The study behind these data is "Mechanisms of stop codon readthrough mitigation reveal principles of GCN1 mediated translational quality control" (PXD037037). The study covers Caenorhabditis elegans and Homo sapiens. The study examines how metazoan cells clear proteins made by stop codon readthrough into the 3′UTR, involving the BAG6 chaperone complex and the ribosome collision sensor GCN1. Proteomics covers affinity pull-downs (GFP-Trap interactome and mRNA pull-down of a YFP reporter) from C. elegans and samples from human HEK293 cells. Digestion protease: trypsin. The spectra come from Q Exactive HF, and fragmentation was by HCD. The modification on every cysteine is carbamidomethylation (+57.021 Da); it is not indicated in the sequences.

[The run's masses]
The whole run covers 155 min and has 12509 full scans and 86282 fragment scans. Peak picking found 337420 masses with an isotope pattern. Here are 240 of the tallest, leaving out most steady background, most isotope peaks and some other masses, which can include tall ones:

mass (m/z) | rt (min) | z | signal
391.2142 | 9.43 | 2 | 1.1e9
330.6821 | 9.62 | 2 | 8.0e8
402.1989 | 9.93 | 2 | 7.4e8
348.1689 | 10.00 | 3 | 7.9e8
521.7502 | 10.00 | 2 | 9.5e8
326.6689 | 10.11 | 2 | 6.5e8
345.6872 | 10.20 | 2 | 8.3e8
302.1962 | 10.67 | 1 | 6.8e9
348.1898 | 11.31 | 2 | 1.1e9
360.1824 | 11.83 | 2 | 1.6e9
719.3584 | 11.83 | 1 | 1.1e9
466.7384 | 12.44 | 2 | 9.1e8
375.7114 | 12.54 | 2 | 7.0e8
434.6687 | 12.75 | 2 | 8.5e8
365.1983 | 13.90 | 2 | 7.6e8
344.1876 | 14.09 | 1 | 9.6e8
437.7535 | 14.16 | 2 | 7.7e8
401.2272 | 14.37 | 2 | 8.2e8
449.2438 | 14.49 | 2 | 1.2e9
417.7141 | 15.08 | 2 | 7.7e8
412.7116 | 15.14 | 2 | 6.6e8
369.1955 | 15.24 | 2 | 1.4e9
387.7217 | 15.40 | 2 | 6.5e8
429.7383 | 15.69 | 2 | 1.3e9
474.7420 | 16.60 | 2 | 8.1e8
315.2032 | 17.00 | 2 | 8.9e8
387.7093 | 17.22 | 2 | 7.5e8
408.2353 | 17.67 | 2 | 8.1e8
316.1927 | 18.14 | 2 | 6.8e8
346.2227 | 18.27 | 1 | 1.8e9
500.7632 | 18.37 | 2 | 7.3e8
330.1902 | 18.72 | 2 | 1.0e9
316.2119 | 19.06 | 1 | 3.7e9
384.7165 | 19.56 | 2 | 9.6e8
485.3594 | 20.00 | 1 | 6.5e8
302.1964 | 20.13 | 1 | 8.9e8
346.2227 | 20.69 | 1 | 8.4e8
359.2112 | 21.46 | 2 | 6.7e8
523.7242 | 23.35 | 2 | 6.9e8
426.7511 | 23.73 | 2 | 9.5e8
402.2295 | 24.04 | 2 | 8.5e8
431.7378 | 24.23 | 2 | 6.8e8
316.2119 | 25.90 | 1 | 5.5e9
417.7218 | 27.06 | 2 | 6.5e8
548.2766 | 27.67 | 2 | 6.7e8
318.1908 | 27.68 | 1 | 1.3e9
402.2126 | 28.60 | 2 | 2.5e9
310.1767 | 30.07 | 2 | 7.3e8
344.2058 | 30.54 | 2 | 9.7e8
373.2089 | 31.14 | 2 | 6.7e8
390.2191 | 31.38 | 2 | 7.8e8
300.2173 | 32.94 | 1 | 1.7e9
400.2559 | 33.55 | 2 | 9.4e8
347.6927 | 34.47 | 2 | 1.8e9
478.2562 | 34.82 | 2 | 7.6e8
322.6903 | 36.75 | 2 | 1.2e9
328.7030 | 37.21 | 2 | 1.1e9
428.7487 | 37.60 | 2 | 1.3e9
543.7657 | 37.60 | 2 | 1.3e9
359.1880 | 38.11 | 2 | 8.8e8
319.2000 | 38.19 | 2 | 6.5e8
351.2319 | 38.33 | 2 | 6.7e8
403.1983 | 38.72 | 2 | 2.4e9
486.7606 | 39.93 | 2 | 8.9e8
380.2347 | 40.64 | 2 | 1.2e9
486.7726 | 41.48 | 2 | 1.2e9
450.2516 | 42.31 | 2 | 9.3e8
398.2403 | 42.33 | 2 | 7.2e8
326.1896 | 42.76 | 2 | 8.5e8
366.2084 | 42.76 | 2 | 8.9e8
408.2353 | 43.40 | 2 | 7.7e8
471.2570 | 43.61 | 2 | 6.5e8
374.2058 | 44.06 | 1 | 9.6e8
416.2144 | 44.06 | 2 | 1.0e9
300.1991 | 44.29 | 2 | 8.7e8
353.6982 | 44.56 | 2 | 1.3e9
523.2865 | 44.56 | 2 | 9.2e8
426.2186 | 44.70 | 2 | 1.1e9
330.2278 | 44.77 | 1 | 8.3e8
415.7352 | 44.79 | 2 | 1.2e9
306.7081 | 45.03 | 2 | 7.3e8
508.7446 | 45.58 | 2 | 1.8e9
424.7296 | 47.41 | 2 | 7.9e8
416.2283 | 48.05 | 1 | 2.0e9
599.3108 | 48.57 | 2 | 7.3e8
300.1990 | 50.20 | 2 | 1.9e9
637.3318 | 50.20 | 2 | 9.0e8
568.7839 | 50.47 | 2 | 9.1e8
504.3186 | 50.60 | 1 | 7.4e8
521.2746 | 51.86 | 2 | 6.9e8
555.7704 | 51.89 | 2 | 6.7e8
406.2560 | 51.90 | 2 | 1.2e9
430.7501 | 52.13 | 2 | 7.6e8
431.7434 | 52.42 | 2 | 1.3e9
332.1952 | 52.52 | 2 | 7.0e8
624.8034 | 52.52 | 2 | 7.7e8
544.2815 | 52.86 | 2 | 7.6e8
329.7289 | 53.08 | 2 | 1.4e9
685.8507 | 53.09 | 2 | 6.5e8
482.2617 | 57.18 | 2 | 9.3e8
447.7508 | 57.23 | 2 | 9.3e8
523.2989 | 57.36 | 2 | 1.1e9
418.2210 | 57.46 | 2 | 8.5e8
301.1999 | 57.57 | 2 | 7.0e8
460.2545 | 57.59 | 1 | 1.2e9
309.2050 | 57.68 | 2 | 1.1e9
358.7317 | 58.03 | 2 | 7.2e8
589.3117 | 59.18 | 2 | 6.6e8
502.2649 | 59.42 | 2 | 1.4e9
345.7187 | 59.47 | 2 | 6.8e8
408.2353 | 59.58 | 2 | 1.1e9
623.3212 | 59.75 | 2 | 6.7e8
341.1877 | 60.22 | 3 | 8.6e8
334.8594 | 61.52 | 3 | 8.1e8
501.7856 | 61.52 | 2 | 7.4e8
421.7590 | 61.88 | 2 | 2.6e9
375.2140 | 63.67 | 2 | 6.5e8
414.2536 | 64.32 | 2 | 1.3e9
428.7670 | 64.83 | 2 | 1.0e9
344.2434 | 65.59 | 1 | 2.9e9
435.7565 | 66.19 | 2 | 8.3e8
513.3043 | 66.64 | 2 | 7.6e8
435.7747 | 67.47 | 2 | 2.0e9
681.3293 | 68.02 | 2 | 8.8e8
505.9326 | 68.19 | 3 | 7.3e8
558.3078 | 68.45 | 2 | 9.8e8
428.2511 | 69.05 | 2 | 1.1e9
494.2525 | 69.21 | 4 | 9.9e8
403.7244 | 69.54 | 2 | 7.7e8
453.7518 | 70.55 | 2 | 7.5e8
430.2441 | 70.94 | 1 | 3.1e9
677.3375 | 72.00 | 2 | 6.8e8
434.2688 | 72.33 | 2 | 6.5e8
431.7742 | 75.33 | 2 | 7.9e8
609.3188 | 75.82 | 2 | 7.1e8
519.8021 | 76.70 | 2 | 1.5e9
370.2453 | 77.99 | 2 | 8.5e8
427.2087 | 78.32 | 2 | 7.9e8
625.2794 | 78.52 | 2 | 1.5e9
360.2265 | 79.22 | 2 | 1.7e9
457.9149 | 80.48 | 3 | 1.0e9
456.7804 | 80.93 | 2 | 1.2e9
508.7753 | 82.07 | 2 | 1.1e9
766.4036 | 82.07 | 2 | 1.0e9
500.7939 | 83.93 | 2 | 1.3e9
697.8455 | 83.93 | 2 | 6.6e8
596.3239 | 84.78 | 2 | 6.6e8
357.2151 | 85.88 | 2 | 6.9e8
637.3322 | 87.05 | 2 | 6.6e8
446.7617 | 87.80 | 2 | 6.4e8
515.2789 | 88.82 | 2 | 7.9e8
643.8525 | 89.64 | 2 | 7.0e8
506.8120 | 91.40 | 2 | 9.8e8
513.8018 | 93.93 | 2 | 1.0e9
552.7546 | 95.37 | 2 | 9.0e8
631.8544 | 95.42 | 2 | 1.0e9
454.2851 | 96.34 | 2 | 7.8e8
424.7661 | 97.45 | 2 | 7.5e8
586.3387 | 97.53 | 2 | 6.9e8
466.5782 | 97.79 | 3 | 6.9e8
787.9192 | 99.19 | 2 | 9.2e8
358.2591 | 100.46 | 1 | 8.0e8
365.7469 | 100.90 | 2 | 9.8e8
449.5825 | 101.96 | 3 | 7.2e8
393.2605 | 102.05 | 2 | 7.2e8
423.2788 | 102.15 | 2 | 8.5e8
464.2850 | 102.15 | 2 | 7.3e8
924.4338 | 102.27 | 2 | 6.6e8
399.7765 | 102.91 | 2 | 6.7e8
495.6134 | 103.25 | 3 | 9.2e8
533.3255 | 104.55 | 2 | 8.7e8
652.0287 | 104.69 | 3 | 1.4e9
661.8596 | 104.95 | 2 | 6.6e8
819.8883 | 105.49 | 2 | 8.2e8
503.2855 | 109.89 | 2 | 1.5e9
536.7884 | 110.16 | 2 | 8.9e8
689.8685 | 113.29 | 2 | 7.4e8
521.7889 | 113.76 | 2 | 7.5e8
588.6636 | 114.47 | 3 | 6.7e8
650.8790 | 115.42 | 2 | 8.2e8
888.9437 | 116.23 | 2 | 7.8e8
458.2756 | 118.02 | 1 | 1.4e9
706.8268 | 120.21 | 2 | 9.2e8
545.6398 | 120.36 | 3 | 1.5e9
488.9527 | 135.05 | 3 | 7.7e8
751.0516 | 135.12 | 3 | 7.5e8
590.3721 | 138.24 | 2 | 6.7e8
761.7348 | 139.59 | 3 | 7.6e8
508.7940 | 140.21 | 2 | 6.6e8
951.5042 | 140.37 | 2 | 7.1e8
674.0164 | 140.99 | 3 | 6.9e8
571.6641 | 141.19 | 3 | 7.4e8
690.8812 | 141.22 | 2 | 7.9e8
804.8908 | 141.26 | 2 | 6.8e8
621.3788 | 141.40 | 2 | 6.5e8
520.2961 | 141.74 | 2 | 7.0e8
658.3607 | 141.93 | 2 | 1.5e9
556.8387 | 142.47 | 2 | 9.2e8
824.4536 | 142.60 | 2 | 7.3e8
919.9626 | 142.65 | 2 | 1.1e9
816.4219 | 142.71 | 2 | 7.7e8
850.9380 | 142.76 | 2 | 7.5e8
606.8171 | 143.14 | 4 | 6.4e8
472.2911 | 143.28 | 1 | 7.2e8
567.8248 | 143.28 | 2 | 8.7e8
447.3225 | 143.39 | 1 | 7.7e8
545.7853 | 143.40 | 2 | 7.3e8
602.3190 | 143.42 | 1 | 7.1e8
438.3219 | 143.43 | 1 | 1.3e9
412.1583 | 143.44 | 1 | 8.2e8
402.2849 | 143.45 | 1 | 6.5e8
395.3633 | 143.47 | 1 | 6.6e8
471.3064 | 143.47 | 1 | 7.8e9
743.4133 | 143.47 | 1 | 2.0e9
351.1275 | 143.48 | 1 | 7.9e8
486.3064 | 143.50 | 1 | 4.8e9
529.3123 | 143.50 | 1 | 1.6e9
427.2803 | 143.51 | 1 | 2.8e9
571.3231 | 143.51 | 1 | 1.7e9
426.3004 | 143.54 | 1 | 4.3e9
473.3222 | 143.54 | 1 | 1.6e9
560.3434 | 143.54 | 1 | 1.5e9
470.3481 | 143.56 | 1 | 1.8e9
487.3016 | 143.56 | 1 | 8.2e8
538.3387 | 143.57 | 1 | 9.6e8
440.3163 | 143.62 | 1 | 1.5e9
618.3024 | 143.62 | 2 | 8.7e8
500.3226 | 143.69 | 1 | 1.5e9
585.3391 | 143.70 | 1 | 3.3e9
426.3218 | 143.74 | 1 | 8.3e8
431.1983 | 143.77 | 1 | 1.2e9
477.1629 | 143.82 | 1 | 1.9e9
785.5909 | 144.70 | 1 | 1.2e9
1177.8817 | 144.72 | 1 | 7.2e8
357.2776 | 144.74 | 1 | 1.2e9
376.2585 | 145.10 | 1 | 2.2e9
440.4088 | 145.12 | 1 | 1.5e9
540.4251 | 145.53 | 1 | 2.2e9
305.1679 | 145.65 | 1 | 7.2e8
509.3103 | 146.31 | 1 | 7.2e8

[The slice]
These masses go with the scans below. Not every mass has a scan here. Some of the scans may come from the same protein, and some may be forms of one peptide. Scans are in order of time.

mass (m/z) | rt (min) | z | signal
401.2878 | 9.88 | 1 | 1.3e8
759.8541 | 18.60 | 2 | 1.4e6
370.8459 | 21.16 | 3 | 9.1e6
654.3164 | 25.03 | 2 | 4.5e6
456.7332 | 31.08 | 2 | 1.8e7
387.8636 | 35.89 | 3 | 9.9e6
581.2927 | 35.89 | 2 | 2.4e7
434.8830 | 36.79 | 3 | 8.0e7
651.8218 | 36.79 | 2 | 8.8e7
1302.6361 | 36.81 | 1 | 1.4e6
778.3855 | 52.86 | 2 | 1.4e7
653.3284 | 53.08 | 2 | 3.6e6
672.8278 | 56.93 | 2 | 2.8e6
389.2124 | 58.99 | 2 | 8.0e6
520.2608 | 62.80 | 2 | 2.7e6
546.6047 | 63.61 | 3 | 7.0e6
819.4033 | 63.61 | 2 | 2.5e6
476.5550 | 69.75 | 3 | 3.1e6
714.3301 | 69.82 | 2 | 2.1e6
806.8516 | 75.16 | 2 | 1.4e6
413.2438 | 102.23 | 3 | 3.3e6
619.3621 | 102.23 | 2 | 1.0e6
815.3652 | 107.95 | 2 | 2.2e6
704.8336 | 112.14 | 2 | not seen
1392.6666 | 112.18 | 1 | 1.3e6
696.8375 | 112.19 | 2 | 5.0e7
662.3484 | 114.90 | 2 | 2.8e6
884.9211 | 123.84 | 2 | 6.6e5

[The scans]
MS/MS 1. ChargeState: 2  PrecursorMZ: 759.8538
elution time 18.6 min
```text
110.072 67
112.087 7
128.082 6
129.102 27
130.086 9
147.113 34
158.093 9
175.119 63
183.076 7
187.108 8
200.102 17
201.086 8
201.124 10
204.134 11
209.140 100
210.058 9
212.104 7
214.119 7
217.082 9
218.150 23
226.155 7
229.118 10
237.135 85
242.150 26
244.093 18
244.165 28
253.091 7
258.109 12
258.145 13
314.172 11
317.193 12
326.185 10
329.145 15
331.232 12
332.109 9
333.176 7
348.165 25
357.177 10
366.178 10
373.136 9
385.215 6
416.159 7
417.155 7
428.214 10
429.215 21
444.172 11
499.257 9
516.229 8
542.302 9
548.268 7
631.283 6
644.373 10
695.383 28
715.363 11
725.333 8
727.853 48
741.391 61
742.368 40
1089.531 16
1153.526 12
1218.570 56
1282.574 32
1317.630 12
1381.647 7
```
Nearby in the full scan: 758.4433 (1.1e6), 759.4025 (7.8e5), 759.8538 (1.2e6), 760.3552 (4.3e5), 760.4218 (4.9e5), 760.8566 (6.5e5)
Best candidate: HVESSGNM[Oxidation]LSNTAR, 0.90
Interpreted peaks: 209.140 -> a2 | 237.135 -> b2 | 110.072 -> imm. H | 175.119 -> y1 | 1218.570 -> y12-64 | 727.853 -> prec-64^2 | 1282.574 -> y12 | 348.165 -> b3-18 | 1089.531 -> y11-64 | 1153.526 -> y11 | 366.178 -> b3 | 158.093 -> y1-17 | 1381.647 -> y13 | 112.087 -> imm. R-17

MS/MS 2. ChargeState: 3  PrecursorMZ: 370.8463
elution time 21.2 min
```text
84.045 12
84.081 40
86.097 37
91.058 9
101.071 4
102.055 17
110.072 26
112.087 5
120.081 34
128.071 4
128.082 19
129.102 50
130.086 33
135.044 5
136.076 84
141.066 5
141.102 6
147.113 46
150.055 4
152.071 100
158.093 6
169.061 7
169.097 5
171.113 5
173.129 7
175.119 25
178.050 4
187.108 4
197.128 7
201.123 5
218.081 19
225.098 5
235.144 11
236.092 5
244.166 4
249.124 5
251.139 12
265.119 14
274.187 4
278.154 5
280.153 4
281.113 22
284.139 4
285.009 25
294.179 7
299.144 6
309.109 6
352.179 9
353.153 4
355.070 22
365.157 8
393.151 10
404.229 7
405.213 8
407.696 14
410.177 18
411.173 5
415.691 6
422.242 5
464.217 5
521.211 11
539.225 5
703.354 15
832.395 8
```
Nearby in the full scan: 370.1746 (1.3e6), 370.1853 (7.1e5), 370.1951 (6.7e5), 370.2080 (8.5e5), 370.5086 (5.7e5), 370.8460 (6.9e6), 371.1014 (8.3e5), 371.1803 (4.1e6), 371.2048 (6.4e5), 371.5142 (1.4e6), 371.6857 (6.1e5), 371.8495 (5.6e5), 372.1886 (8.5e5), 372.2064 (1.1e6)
Best candidate: unassigned

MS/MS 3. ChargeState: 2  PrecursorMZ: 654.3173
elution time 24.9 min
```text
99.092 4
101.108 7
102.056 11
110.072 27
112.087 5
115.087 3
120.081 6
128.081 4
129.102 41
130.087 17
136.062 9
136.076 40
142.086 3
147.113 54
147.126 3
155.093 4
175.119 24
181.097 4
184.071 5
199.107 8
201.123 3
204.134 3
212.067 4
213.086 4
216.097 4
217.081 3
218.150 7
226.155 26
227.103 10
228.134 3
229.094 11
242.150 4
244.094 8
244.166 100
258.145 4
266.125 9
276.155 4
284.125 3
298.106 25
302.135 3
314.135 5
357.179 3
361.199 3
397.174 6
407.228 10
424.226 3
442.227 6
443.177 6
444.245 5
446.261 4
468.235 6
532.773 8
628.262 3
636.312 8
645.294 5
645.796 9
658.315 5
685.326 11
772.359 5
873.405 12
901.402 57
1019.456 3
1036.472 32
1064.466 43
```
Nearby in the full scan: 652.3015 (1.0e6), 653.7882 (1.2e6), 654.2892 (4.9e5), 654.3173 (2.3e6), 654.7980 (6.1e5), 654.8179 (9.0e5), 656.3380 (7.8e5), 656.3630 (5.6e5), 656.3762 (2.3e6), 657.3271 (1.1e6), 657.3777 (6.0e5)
Best candidate: NEIRGDSEYPK, 0.99
Interpreted peaks: 244.166 -> y2 | 901.402 -> b8 | 147.113 -> y1 | 1064.466 -> b9 | 129.102 -> y1-18 | 136.076 -> imm. Y | 1036.472 -> a9 | 226.155 -> y2-18 | 130.087 -> y1-17 | 873.405 -> a8 | 102.056 -> imm. E | 685.326 -> b6 | 407.228 -> y3 | 532.773 -> y9^2 | 244.094 -> b2 | 101.108 -> imm. K | 112.087 -> imm. R-17 | 772.359 -> b7 | 216.097 -> a2 | 357.179 -> b3 | 217.081 -> SE internal

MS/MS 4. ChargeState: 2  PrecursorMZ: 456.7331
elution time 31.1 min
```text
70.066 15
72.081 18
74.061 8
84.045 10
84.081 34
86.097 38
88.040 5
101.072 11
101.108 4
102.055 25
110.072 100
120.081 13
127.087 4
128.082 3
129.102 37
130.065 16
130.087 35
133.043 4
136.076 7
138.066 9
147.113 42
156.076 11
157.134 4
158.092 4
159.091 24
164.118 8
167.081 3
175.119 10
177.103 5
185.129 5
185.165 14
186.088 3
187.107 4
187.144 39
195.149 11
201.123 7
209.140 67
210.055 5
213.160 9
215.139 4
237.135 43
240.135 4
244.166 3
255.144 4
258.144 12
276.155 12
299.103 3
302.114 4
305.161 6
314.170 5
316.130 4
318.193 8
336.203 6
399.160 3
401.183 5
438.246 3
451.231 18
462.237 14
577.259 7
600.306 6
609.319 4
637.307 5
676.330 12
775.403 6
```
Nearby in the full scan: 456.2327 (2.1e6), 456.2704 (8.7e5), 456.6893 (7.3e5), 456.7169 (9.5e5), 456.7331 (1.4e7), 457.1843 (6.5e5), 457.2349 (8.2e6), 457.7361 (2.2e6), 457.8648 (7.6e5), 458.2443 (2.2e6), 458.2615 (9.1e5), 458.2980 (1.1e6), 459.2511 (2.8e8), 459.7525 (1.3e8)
Best candidate: HVVDWEK, 0.99
Interpreted peaks: 110.072 -> imm. H | 209.140 -> a2 | 237.135 -> b2 | 147.113 -> y1 | 129.102 -> y1-18 | 130.087 -> y1-17 | 84.081 -> imm. K-17 | 102.055 -> imm. E | 159.091 -> imm. W | 451.231 -> b4 | 72.081 -> imm. V | 462.237 -> y3 | 676.330 -> y5 | 258.144 -> y2-18 | 276.155 -> y2 | 84.045 -> imm. E-18 | 318.193 -> b3-18 | 577.259 -> y4 | 775.403 -> y6 | 336.203 -> b3 | 637.307 -> b5 | 88.040 -> imm. D | 314.170 -> VVD internal | 401.183 -> VDW internal | 316.130 -> WE internal | 101.108 -> imm. K | 302.114 -> DW internal

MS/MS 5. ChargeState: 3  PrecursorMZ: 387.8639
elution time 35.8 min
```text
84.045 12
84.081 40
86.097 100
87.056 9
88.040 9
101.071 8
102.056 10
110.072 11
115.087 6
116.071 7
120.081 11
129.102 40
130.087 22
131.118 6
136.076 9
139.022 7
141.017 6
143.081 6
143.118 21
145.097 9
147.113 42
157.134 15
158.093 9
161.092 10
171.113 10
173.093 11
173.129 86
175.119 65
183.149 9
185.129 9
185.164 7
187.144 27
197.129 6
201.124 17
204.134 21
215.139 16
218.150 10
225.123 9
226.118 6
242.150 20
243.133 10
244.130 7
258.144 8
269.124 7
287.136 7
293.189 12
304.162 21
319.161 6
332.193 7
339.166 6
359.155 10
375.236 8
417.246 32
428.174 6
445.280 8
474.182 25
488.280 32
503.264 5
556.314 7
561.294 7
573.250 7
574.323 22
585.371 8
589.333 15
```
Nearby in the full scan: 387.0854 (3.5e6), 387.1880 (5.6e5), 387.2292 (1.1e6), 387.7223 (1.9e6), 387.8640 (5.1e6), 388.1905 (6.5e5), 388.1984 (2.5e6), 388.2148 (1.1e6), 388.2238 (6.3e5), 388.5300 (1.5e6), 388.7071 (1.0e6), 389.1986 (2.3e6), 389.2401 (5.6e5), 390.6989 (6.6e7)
Best candidate: KDDDVTALER, 0.99
Interpreted peaks: 86.097 -> imm. L/I | 175.119 -> y1 | 84.081 -> imm. K-17 | 417.246 -> y3 | 488.280 -> y4 | 474.182 -> b4 | 304.162 -> y2 | 589.333 -> y5 | 84.045 -> imm. E-18 | 359.155 -> b3 | 102.056 -> imm. E | 88.040 -> imm. D | 158.093 -> y1-17 | 244.130 -> b2 | 287.136 -> y2-17 | 573.250 -> b5 | 226.118 -> b2-18

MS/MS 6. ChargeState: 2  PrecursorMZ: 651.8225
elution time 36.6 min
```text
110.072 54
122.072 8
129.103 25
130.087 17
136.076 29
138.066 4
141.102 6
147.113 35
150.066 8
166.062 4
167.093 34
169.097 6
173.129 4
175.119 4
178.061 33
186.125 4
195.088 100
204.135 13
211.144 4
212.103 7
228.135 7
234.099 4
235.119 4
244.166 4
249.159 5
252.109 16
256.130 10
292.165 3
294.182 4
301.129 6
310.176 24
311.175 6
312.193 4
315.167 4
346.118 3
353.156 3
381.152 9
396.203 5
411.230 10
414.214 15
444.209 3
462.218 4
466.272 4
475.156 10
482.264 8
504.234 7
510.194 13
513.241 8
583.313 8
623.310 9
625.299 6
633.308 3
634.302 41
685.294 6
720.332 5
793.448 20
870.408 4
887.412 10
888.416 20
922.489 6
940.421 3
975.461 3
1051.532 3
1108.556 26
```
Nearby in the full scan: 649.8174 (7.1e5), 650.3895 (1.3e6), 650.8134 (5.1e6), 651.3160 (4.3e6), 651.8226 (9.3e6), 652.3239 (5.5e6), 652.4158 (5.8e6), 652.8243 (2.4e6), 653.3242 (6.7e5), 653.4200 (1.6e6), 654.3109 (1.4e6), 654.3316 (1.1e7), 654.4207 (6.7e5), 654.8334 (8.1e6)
Best candidate: GHGEEPLTATYK, 0.99
Interpreted peaks: 195.088 -> b2 | 110.072 -> imm. H | 147.113 -> y1 | 167.093 -> a2 | 136.076 -> imm. Y | 1108.556 -> y10 | 129.103 -> y1-18 | 310.176 -> y2 | 793.448 -> y7 | 130.087 -> y1-17 | 252.109 -> b3 | 510.194 -> b5 | 623.310 -> y11^2 | 381.152 -> b4 | 482.264 -> y4 | 583.313 -> y5 | 922.489 -> y8 | 720.332 -> b7 | 294.182 -> PLT-18 internal | 234.099 -> b3-18 | 312.193 -> PLT internal | 211.144 -> PL internal | 1051.532 -> y9 | 292.165 -> y2-18 | 353.156 -> a4 | 975.461 -> b10-18

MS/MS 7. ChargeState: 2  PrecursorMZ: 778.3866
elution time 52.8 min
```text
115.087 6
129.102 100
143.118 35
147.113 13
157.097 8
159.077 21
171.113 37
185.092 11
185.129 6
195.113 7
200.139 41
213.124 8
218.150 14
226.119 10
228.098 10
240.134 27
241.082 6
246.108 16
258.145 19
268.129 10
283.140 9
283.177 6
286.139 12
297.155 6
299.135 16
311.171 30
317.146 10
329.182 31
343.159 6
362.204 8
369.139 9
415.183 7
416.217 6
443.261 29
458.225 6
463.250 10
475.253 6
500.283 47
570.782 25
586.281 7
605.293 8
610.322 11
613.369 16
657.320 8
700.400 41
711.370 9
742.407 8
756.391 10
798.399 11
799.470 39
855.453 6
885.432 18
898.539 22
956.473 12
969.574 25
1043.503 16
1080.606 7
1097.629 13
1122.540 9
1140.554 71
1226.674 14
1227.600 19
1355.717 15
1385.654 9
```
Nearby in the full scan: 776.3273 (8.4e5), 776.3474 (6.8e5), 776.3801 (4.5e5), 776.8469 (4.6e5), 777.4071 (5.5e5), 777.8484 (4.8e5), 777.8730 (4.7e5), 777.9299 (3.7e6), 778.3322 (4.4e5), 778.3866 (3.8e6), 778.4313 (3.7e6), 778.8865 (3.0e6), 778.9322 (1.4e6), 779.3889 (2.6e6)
Best candidate: AVSASPSASSTFTGGTK, 0.99
Interpreted peaks: 129.102 -> y1-18 | 1140.554 -> y12 | 171.113 -> b2 | 143.118 -> a2 | 329.182 -> b4 | 311.171 -> b4-18 | 240.134 -> b3-18 | 570.782 -> y12^2 | 258.145 -> b3 | 885.432 -> y9 | 246.108 -> SAS internal | 1043.503 -> y11 | 147.113 -> y1 | 956.473 -> y10 | 610.322 -> y6 | 798.399 -> y8 | 463.250 -> y5 | 228.098 -> SAS-18 internal | 317.146 -> TGGT internal | 711.370 -> y7 | 1385.654 -> y15 | 1122.540 -> y12-18 | 362.204 -> y4 | 605.293 -> y13-18^2 | 343.159 -> SASP internal | 416.217 -> b5
Apparently also in the isolation window: AKEEQAVVSLGPQAK (2+), giving 200.139 -> b2 | 218.150 -> y2 | 443.261 -> y4 | 458.225 -> b4 | 500.283 -> y5 | 586.281 -> b5 | 613.369 -> y6 | 657.320 -> b6 | 700.400 -> y7 | 756.391 -> b7 | 799.470 -> y8 | 855.453 -> b8 | 898.539 -> y9 | 969.574 -> y10 | 1097.629 -> y11 | 1226.674 -> y12 | 1355.717 -> y13

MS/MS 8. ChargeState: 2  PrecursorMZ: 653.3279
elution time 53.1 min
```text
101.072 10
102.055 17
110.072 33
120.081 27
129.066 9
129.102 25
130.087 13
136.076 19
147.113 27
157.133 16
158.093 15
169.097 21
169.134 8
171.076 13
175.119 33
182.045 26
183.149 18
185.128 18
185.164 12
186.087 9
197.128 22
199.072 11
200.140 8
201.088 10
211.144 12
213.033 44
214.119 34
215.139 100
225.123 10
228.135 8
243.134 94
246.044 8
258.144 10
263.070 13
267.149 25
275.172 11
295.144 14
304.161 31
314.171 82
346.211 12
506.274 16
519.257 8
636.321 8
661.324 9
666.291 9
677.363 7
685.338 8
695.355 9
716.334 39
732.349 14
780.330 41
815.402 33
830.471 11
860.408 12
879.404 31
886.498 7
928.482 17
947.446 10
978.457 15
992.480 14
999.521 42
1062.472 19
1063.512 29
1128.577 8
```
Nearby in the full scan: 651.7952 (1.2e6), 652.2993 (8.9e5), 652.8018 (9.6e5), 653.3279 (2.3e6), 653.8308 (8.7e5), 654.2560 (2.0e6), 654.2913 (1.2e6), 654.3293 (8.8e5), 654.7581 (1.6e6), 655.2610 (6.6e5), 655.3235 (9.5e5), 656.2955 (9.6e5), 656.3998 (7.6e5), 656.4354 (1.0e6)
Best candidate: IEALVNM[Oxidation]NTER, 0.99
Interpreted peaks: 215.139 -> a2 | 243.134 -> b2 | 314.171 -> b3 | 999.521 -> y9-64 | 780.330 -> y6 | 716.334 -> y6-64 | 175.119 -> y1 | 815.402 -> y7-64 | 304.161 -> y2 | 879.404 -> y7 | 1063.512 -> y9 | 102.055 -> imm. E | 928.482 -> y8-64 | 158.093 -> y1-17 | 992.480 -> y8 | 225.123 -> b2-18 | 666.291 -> y5 | 519.257 -> y4

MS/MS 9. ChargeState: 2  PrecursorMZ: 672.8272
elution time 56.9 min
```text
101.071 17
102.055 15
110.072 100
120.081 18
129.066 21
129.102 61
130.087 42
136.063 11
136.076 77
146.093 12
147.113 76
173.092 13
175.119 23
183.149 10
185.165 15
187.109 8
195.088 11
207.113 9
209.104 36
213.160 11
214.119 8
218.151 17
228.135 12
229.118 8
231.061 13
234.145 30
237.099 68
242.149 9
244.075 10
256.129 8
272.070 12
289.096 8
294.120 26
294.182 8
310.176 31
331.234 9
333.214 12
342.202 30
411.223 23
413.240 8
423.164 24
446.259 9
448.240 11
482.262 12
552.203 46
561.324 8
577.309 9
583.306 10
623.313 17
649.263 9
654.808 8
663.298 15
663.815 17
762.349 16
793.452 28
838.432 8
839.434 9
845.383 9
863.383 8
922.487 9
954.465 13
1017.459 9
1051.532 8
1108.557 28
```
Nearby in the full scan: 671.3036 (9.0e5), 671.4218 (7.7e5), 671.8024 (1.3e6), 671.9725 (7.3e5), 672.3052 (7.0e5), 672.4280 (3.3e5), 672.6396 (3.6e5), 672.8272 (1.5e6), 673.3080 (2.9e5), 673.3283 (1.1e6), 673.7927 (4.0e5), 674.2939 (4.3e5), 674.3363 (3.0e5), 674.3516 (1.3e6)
Against scan 6, the neutral mass is about 42.01 Da heavier. The peaks in common include that scan's y2, y4, y5, y7, y8, y9, y10 and y11^2. Moved by the same mass: scan 6's b2 to 237.099, b3 to 294.120, b4 to 423.164, b5 to 552.203, b7 to 762.349.
Best candidate: [Acetyl]-GHGEEPLTATYK, 0.99
Interpreted peaks: 110.072 -> imm. H | 136.076 -> imm. Y | 147.113 -> y1 | 237.099 -> b2 | 129.102 -> y1-18 | 552.203 -> b5 | 130.087 -> y1-17 | 209.104 -> a2 | 310.176 -> y2 | 1108.557 -> y10 | 793.452 -> y7 | 294.120 -> b3 | 423.164 -> b4 | 411.223 -> y3 | 623.313 -> y11^2 | 663.815 -> prec-18^2 | 762.349 -> b7 | 102.055 -> imm. E | 173.092 -> TA internal | 482.262 -> y4 | 195.088 -> HG internal | 583.306 -> y5 | 845.383 -> b8-18 | 649.263 -> b6 | 922.487 -> y8 | 1017.459 -> b10-18 | 1051.532 -> y9 | 863.383 -> b8

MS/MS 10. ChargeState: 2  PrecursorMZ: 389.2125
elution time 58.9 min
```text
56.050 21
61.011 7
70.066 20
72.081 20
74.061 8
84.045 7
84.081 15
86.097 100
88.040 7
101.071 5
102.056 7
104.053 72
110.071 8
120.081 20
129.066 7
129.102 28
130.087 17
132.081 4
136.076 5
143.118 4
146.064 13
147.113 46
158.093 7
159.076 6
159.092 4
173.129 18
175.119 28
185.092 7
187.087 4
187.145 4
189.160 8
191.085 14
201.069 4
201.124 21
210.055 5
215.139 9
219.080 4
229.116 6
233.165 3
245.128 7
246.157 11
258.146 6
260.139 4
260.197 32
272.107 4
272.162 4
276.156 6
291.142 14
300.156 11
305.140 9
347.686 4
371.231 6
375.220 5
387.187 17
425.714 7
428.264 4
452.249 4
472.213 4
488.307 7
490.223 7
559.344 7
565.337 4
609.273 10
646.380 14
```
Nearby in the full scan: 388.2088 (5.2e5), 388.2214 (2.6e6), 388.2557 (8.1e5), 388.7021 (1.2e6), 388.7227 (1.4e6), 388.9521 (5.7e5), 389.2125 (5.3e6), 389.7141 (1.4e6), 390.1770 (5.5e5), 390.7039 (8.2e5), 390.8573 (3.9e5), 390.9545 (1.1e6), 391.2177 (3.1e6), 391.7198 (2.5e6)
Best candidate: MSALDIK, 0.99
Interpreted peaks: 86.097 -> imm. L/I | 104.053 -> imm. M | 147.113 -> y1 | 260.197 -> y2 | 129.102 -> y1-18 | 201.124 -> LD-28 internal | 387.187 -> SALD internal | 130.087 -> y1-17 | 84.081 -> imm. K-17 | 646.380 -> y6 | 191.085 -> a2 | 300.156 -> ALD internal | 559.344 -> y5 | 88.040 -> imm. D | 488.307 -> y4 | 229.116 -> LD internal | 159.076 -> SA internal | 375.220 -> y3 | 219.080 -> b2 | 272.107 -> b3-18 | 201.069 -> b2-18 | 272.162 -> SAL internal

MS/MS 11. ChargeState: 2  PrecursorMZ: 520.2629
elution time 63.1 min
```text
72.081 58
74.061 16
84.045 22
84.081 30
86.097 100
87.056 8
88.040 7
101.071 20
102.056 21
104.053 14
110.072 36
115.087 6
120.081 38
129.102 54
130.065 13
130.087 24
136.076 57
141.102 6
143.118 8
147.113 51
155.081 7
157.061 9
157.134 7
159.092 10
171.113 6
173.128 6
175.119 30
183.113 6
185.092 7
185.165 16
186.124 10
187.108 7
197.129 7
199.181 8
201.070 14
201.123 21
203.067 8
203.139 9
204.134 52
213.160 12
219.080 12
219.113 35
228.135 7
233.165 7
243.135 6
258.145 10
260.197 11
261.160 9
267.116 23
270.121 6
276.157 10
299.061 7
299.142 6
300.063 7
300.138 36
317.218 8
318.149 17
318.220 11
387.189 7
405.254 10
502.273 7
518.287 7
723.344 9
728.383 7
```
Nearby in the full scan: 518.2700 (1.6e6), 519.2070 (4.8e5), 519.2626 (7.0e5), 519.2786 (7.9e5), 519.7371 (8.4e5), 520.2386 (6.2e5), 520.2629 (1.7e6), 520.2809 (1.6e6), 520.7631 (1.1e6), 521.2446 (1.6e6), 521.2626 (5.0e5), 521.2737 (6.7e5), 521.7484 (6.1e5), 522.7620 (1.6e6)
Best candidate: YMQVLEEK, 0.90
Interpreted peaks: 86.097 -> imm. L/I | 72.081 -> imm. V | 136.076 -> imm. Y | 129.102 -> y1-18 | 147.113 -> y1 | 84.081 -> imm. K-17 | 130.087 -> y1-17 | 267.116 -> a2 | 84.045 -> imm. E-18 | 102.056 -> imm. E | 101.071 -> imm. Q | 104.053 -> imm. M | 276.157 -> y2 | 258.145 -> y2-18 | 387.189 -> y3-18 | 728.383 -> y6-17 | 518.287 -> y4

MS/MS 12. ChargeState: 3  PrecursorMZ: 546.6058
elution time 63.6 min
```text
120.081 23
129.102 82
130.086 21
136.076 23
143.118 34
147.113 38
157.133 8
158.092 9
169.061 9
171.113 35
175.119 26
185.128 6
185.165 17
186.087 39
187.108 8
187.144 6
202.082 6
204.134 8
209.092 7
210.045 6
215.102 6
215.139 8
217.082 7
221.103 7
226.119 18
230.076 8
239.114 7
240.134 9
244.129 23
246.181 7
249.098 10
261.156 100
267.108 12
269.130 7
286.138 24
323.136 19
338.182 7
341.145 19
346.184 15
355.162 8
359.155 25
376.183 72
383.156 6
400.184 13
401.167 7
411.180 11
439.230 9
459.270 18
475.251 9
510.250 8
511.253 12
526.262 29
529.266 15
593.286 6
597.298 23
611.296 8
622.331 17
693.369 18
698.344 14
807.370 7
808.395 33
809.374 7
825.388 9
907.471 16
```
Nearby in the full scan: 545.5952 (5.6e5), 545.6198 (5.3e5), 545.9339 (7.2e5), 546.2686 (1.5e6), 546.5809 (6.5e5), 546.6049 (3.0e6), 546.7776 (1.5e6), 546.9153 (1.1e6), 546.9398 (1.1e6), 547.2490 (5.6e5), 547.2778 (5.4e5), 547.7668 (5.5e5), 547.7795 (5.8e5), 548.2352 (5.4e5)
Best candidate: ICHVTLSETASTYR, 0.99
Interpreted peaks: 526.262 -> y4 | 175.119 -> y1 | 136.076 -> imm. Y | 597.298 -> y5 | 698.344 -> y6 | 411.180 -> b3 | 439.230 -> y3 | 158.092 -> y1-17 | 510.250 -> b4 | 611.296 -> b5 | 809.374 -> y7-18 | 338.182 -> y2 | 593.286 -> b5-18

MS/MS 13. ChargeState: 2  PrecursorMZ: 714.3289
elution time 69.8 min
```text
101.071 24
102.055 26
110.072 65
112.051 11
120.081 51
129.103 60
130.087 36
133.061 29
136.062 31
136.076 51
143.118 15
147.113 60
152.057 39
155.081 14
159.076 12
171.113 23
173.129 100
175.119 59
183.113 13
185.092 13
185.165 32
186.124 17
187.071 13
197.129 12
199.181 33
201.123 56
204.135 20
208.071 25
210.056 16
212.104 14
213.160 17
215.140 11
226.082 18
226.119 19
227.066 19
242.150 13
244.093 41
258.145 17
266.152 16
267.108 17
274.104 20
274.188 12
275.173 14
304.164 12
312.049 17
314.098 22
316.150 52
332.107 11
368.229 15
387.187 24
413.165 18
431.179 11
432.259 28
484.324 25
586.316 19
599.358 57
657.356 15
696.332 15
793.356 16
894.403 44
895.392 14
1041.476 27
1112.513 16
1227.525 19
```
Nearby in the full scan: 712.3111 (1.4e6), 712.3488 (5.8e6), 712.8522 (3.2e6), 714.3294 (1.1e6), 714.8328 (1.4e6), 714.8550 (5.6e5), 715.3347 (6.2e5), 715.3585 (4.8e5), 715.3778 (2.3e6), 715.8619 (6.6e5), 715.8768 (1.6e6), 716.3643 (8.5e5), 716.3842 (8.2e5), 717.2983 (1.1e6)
Best candidate: SLDAFTMDDERK, 0.99
Interpreted peaks: 173.129 -> a2 | 147.113 -> y1 | 129.103 -> y1-18 | 201.123 -> b2 | 316.150 -> b3 | 120.081 -> imm. F | 894.403 -> y7 | 130.087 -> y1-17 | 432.259 -> y3 | 1041.476 -> y8 | 102.055 -> imm. E | 387.187 -> b4 | 1227.525 -> y10 | 793.356 -> y6 | 1112.513 -> y9 | 183.113 -> b2-18

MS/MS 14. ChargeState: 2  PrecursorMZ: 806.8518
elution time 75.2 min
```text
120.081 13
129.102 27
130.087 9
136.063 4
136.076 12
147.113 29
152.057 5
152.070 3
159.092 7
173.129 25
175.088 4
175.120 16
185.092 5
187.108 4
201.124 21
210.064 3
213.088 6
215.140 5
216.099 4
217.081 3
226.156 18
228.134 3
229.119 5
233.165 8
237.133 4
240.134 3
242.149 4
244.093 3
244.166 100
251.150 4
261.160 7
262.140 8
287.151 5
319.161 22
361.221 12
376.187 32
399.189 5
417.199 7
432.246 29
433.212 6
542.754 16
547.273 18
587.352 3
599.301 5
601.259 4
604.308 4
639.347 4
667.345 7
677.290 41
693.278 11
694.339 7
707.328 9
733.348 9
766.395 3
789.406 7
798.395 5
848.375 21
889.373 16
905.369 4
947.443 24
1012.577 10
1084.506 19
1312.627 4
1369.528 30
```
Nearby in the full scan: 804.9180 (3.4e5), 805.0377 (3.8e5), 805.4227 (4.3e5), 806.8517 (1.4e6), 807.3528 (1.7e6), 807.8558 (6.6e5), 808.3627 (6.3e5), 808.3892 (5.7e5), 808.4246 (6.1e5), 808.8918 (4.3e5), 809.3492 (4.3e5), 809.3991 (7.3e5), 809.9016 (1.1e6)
Best candidate: FREEDPDW[Oxidation]YDPK, 0.35; alternatively none of these, 0.65
Interpreted peaks: 244.166 -> y2 | 677.290 -> b5 | 1369.528 -> b10 | 147.113 -> y1 | 129.102 -> y1-18 | 226.156 -> y2-18 | 889.373 -> b7 | 120.081 -> imm. F | 136.076 -> imm. Y | 130.087 -> y1-17 | 159.092 -> imm. W | 433.212 -> b3 | 287.151 -> b2-17

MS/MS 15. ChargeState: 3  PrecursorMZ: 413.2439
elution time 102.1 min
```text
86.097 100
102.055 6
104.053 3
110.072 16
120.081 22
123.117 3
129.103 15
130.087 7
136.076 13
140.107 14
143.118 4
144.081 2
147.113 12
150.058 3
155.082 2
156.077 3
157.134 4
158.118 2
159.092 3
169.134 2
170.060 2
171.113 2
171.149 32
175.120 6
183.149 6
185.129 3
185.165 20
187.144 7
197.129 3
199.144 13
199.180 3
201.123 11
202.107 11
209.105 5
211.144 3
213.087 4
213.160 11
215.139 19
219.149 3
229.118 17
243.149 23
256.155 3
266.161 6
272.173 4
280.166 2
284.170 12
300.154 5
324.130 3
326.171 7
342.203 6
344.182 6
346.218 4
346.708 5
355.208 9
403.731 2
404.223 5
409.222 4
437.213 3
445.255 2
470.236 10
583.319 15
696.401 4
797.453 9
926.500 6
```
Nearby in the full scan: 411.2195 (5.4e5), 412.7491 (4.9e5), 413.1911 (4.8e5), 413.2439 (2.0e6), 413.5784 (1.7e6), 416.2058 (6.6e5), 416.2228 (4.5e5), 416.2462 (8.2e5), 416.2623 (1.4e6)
Best candidate: VVLETILDAHK, 0.99
Interpreted peaks: 86.097 -> imm. L/I | 171.149 -> a2 | 185.165 -> VL-28 internal | 215.139 -> TI internal | 229.118 -> LD internal | 110.072 -> imm. H | 129.103 -> y1-18 | 583.319 -> y5 | 199.144 -> b2 | 284.170 -> y2 | 147.113 -> y1 | 201.123 -> LD-28 internal | 213.160 -> VL internal | 470.236 -> y4 | 797.453 -> y7 | 355.208 -> y3 | 130.087 -> y1-17 | 187.144 -> TI-28 internal | 326.171 -> LET-18 internal | 102.055 -> imm. E | 344.182 -> LET internal | 926.500 -> y8 | 342.203 -> VLE internal | 266.161 -> y2-18 | 209.105 -> AH internal | 300.154 -> LDA internal | 696.401 -> y6 | 324.130 -> DAH internal | 197.129 -> TI-18 internal | 437.213 -> LDAH internal

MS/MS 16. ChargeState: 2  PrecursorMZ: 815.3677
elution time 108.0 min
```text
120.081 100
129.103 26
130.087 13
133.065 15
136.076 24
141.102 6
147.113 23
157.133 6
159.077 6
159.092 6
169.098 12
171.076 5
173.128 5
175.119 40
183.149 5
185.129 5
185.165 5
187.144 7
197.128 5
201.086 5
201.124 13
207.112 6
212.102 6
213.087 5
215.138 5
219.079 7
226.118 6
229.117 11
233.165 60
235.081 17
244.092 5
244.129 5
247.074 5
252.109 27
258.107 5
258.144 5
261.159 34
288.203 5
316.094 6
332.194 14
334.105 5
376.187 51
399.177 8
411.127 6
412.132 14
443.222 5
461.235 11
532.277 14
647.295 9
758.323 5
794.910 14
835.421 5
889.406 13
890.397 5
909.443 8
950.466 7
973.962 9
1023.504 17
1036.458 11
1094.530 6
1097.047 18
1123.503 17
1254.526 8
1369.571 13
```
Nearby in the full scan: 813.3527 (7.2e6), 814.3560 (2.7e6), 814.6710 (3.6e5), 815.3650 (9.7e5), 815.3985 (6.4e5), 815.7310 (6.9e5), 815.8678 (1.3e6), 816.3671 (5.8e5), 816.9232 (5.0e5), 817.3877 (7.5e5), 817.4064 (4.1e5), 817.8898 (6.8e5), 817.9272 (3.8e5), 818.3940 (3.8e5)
Best candidate: FLDMSFNQDAEANK, 0.99
Interpreted peaks: 120.081 -> imm. F | 233.165 -> a2 | 376.187 -> b3 | 261.159 -> b2 | 129.103 -> y1-18 | 147.113 -> y1 | 1123.503 -> y10 | 332.194 -> y3 | 532.277 -> y5 | 1369.571 -> b12 | 889.406 -> y8 | 130.087 -> y1-17 | 201.124 -> LD-28 internal | 229.117 -> LD internal | 1036.458 -> y9 | 461.235 -> y4 | 647.295 -> y6 | 1254.526 -> y11 | 219.079 -> MS internal | 316.094 -> DMS-18 internal | 244.129 -> y2-17 | 247.074 -> DM internal | 201.086 -> AE internal | 758.323 -> y7-17 | 244.092 -> QD internal | 334.105 -> DMS internal | 443.222 -> y4-18

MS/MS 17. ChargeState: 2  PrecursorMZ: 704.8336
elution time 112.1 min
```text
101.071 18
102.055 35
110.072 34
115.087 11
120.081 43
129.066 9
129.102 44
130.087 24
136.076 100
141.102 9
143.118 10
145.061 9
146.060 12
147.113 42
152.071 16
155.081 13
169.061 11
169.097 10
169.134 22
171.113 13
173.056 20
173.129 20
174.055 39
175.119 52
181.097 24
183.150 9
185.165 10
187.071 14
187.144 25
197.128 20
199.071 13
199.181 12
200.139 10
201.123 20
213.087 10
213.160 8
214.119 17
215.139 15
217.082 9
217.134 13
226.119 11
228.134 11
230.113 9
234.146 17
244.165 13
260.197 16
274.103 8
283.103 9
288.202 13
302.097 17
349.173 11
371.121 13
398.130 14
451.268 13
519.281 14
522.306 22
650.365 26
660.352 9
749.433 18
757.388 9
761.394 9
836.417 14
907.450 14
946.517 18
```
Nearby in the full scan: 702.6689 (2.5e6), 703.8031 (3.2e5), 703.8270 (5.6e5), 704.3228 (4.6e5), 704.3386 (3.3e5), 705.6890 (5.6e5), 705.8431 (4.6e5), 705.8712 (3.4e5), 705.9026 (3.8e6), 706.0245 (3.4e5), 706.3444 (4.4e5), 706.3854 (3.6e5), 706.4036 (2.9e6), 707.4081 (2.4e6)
Best candidate: DGESLAGP[Oxidation]FGLDSK, 0.70; alternatively none of these, 0.30
Interpreted peaks: 129.102 -> y1-18 | 120.081 -> imm. F | 147.113 -> y1 | 102.055 -> imm. E | 130.087 -> y1-17 | 173.056 -> b2 | 234.146 -> y2 | 302.097 -> b3 | 836.417 -> y8 | 907.450 -> y9 | 519.281 -> y5 | 371.121 -> b4-18 | 349.173 -> y3 | 145.061 -> a2 | 761.394 -> y7-18 | 274.103 -> a3

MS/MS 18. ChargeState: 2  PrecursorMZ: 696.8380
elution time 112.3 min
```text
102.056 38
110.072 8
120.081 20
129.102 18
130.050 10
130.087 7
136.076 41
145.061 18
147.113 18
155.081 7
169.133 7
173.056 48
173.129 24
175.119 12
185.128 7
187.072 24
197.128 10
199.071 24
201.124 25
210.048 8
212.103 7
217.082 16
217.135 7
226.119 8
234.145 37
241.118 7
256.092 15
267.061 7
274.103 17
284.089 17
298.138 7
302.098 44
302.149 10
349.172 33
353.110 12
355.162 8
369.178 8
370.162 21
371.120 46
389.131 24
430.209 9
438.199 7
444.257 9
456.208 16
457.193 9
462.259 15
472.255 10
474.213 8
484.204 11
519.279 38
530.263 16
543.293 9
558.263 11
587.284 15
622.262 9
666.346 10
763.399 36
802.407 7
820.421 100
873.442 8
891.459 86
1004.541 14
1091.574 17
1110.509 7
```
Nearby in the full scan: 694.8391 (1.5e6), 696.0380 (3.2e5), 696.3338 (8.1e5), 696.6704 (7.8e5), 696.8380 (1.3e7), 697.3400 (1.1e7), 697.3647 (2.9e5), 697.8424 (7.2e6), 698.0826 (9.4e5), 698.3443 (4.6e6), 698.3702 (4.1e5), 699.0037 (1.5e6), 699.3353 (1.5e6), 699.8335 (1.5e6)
Best candidate: DGESLAGPFGLDSK, 0.99
Interpreted peaks: 820.421 -> y8 | 891.459 -> y9 | 173.056 -> b2 | 371.120 -> b4-18 | 302.098 -> b3 | 102.056 -> imm. E | 519.279 -> y5 | 234.145 -> y2 | 763.399 -> y7 | 349.172 -> y3 | 201.124 -> SL internal | 187.072 -> GE internal | 199.071 -> ES-18 internal | 173.129 -> SL-28 internal | 389.131 -> b4 | 120.081 -> imm. F | 129.102 -> y1-18 | 145.061 -> a2 | 147.113 -> y1 | 274.103 -> a3 | 1091.574 -> y11 | 284.089 -> b3-18 | 217.082 -> ES internal | 530.263 -> PFGLD internal | 462.259 -> y4 | 1004.541 -> y10 | 484.204 -> b5-18 | 666.346 -> y6 | 302.149 -> GPF internal | 226.119 -> AGP internal | 873.442 -> y9-18 | 155.081 -> GP internal | 130.087 -> y1-17 | 185.128 -> LA internal | 802.407 -> y8-18

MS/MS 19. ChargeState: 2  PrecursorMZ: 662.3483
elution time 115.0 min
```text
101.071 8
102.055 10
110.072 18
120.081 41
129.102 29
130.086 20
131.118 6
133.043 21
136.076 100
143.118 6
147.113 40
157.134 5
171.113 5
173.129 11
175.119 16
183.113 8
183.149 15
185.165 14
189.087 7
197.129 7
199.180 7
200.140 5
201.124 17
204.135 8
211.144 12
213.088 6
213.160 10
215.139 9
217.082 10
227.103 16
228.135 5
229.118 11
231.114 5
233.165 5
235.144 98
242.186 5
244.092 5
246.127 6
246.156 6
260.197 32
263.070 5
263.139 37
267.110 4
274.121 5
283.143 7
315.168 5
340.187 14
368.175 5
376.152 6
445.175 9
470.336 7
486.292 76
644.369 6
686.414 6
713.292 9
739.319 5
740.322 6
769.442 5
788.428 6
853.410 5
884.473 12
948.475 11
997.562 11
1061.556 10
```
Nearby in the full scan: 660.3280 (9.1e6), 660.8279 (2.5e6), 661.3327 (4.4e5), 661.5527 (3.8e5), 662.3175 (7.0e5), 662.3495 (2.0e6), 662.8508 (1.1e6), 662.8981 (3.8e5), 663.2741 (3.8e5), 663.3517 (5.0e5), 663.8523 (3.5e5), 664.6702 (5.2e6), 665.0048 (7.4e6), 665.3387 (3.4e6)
Best candidate: YVLDM[Oxidation]SIPEIK, 0.99
Interpreted peaks: 136.076 -> imm. Y | 235.144 -> a2 | 486.292 -> y4 | 147.113 -> y1 | 263.139 -> b2 | 260.197 -> y2 | 129.102 -> y1-18 | 130.086 -> y1-17 | 201.124 -> SI internal | 227.103 -> PE internal | 183.149 -> IP-28 internal | 185.165 -> VL-28 internal | 340.187 -> IPE internal | 211.144 -> IP internal | 884.473 -> y8-64 | 997.562 -> y9-64 | 173.129 -> SI-28 internal | 948.475 -> y8 | 229.118 -> LD internal | 102.055 -> imm. E | 1061.556 -> y9 | 213.160 -> VL internal | 183.113 -> SI-18 internal | 686.414 -> y6 | 376.152 -> LDM[Oxidation] internal | 769.442 -> y7-64 | 263.070 -> DM[Oxidation] internal | 242.186 -> y2-18

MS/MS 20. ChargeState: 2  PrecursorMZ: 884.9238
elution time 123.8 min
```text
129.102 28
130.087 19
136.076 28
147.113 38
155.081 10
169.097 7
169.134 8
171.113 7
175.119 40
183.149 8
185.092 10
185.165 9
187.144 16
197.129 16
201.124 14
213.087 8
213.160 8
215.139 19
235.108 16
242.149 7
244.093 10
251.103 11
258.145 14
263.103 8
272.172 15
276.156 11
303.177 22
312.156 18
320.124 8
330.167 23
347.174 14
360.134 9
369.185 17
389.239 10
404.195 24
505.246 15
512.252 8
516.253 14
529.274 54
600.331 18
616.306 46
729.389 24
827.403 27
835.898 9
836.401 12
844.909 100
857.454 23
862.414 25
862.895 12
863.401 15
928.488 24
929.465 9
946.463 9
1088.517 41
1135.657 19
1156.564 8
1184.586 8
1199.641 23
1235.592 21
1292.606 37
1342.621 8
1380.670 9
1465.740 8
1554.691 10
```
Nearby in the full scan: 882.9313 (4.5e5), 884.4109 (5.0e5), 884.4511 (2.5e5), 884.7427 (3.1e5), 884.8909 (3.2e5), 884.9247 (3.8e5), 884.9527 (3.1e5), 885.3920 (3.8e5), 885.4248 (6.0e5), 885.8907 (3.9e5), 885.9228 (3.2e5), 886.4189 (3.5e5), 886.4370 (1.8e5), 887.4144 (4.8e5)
Best candidate: LTDFGFCAQLSPEQR, 0.99
Interpreted peaks: 529.274 -> y4 | 616.306 -> y5 | 1088.517 -> y9 | 175.119 -> y1 | 1292.606 -> y11 | 729.389 -> y6 | 928.488 -> y8 | 330.167 -> b3 | 857.454 -> y7 | 303.177 -> y2 | 1235.592 -> y10 | 215.139 -> b2 | 312.156 -> b3-18 | 187.144 -> a2 | 197.129 -> b2-18 | 1554.691 -> y13 | 360.134 -> CAQ internal | 320.124 -> DFG internal | 512.252 -> y4-17

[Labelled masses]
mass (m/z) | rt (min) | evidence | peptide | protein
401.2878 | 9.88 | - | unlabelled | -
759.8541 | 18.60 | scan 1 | HVESSGNM[Oxidation]LSNTAR | vps-13a
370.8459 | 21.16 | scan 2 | unlabelled | -
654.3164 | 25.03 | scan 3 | NEIRGDSEYPK | vps-13a
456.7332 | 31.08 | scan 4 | HVVDWEK | mrpl-13
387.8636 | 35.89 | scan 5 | KDDDVTALER | nlp-36
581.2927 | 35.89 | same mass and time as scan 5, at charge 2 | KDDDVTALER | nlp-36
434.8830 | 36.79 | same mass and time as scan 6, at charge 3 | GHGEEPLTATYK | nduf-11
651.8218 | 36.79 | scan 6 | GHGEEPLTATYK | nduf-11
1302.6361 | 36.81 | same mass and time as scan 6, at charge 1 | GHGEEPLTATYK | nduf-11
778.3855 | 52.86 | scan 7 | AVSASPSASSTFTGGTK | vps-13a
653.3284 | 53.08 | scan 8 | IEALVNM[Oxidation]NTER | vps-13a
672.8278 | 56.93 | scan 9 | [Acetyl]-GHGEEPLTATYK | nduf-11
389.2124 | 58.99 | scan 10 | MSALDIK | vps-13a
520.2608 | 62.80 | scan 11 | YMQVLEEK | vps-13a
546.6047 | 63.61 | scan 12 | ICHVTLSETASTYR | vps-13a
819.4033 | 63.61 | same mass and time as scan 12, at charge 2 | ICHVTLSETASTYR | vps-13a
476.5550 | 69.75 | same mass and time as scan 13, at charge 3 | SLDAFTMDDERK | vps-13a
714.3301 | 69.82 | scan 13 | SLDAFTMDDERK | vps-13a
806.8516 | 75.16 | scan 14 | FREEDPDW[Oxidation]YDPK (only a guess) | nduf-11, if the peptide is right
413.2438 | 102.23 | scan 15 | VVLETILDAHK | ZK1098.4
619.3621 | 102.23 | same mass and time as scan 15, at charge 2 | VVLETILDAHK | ZK1098.4
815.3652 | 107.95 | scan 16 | FLDMSFNQDAEANK | vps-13a
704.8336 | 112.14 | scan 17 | DGESLAGP[Oxidation]FGLDSK (uncertain) | nduf-11, if the peptide is right
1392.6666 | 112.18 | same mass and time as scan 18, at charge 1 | DGESLAGPFGLDSK | nduf-11
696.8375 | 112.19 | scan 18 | DGESLAGPFGLDSK | nduf-11
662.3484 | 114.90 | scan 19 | YVLDM[Oxidation]SIPEIK | vps-13a
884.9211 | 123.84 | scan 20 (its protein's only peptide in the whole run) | LTDFGFCAQLSPEQR | pak-1 (rests on one peptide)

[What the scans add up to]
- Scans 1, 3, 7, 8, 10, 11, 12, 13, 16 and 19: 10 peptides of Vacuolar protein sorting-associated protein 13 (vps-13a, Q94010). These scans cover residues 1238-1248, 1443-1454, 1473-1486, 1533-1549, 1640-1650, 1659-1665, 2183-2193, 2243-2256, 2616-2623 and 2785-2798 of its 3212 residues.
- Scans 6, 9 and 18: 2 peptides of Complex I-B14.7 (nduf-11, Q17512). These scans cover residues 2-13 and 71-84 of its 327 residues. Scans 14 and 17 may belong here too.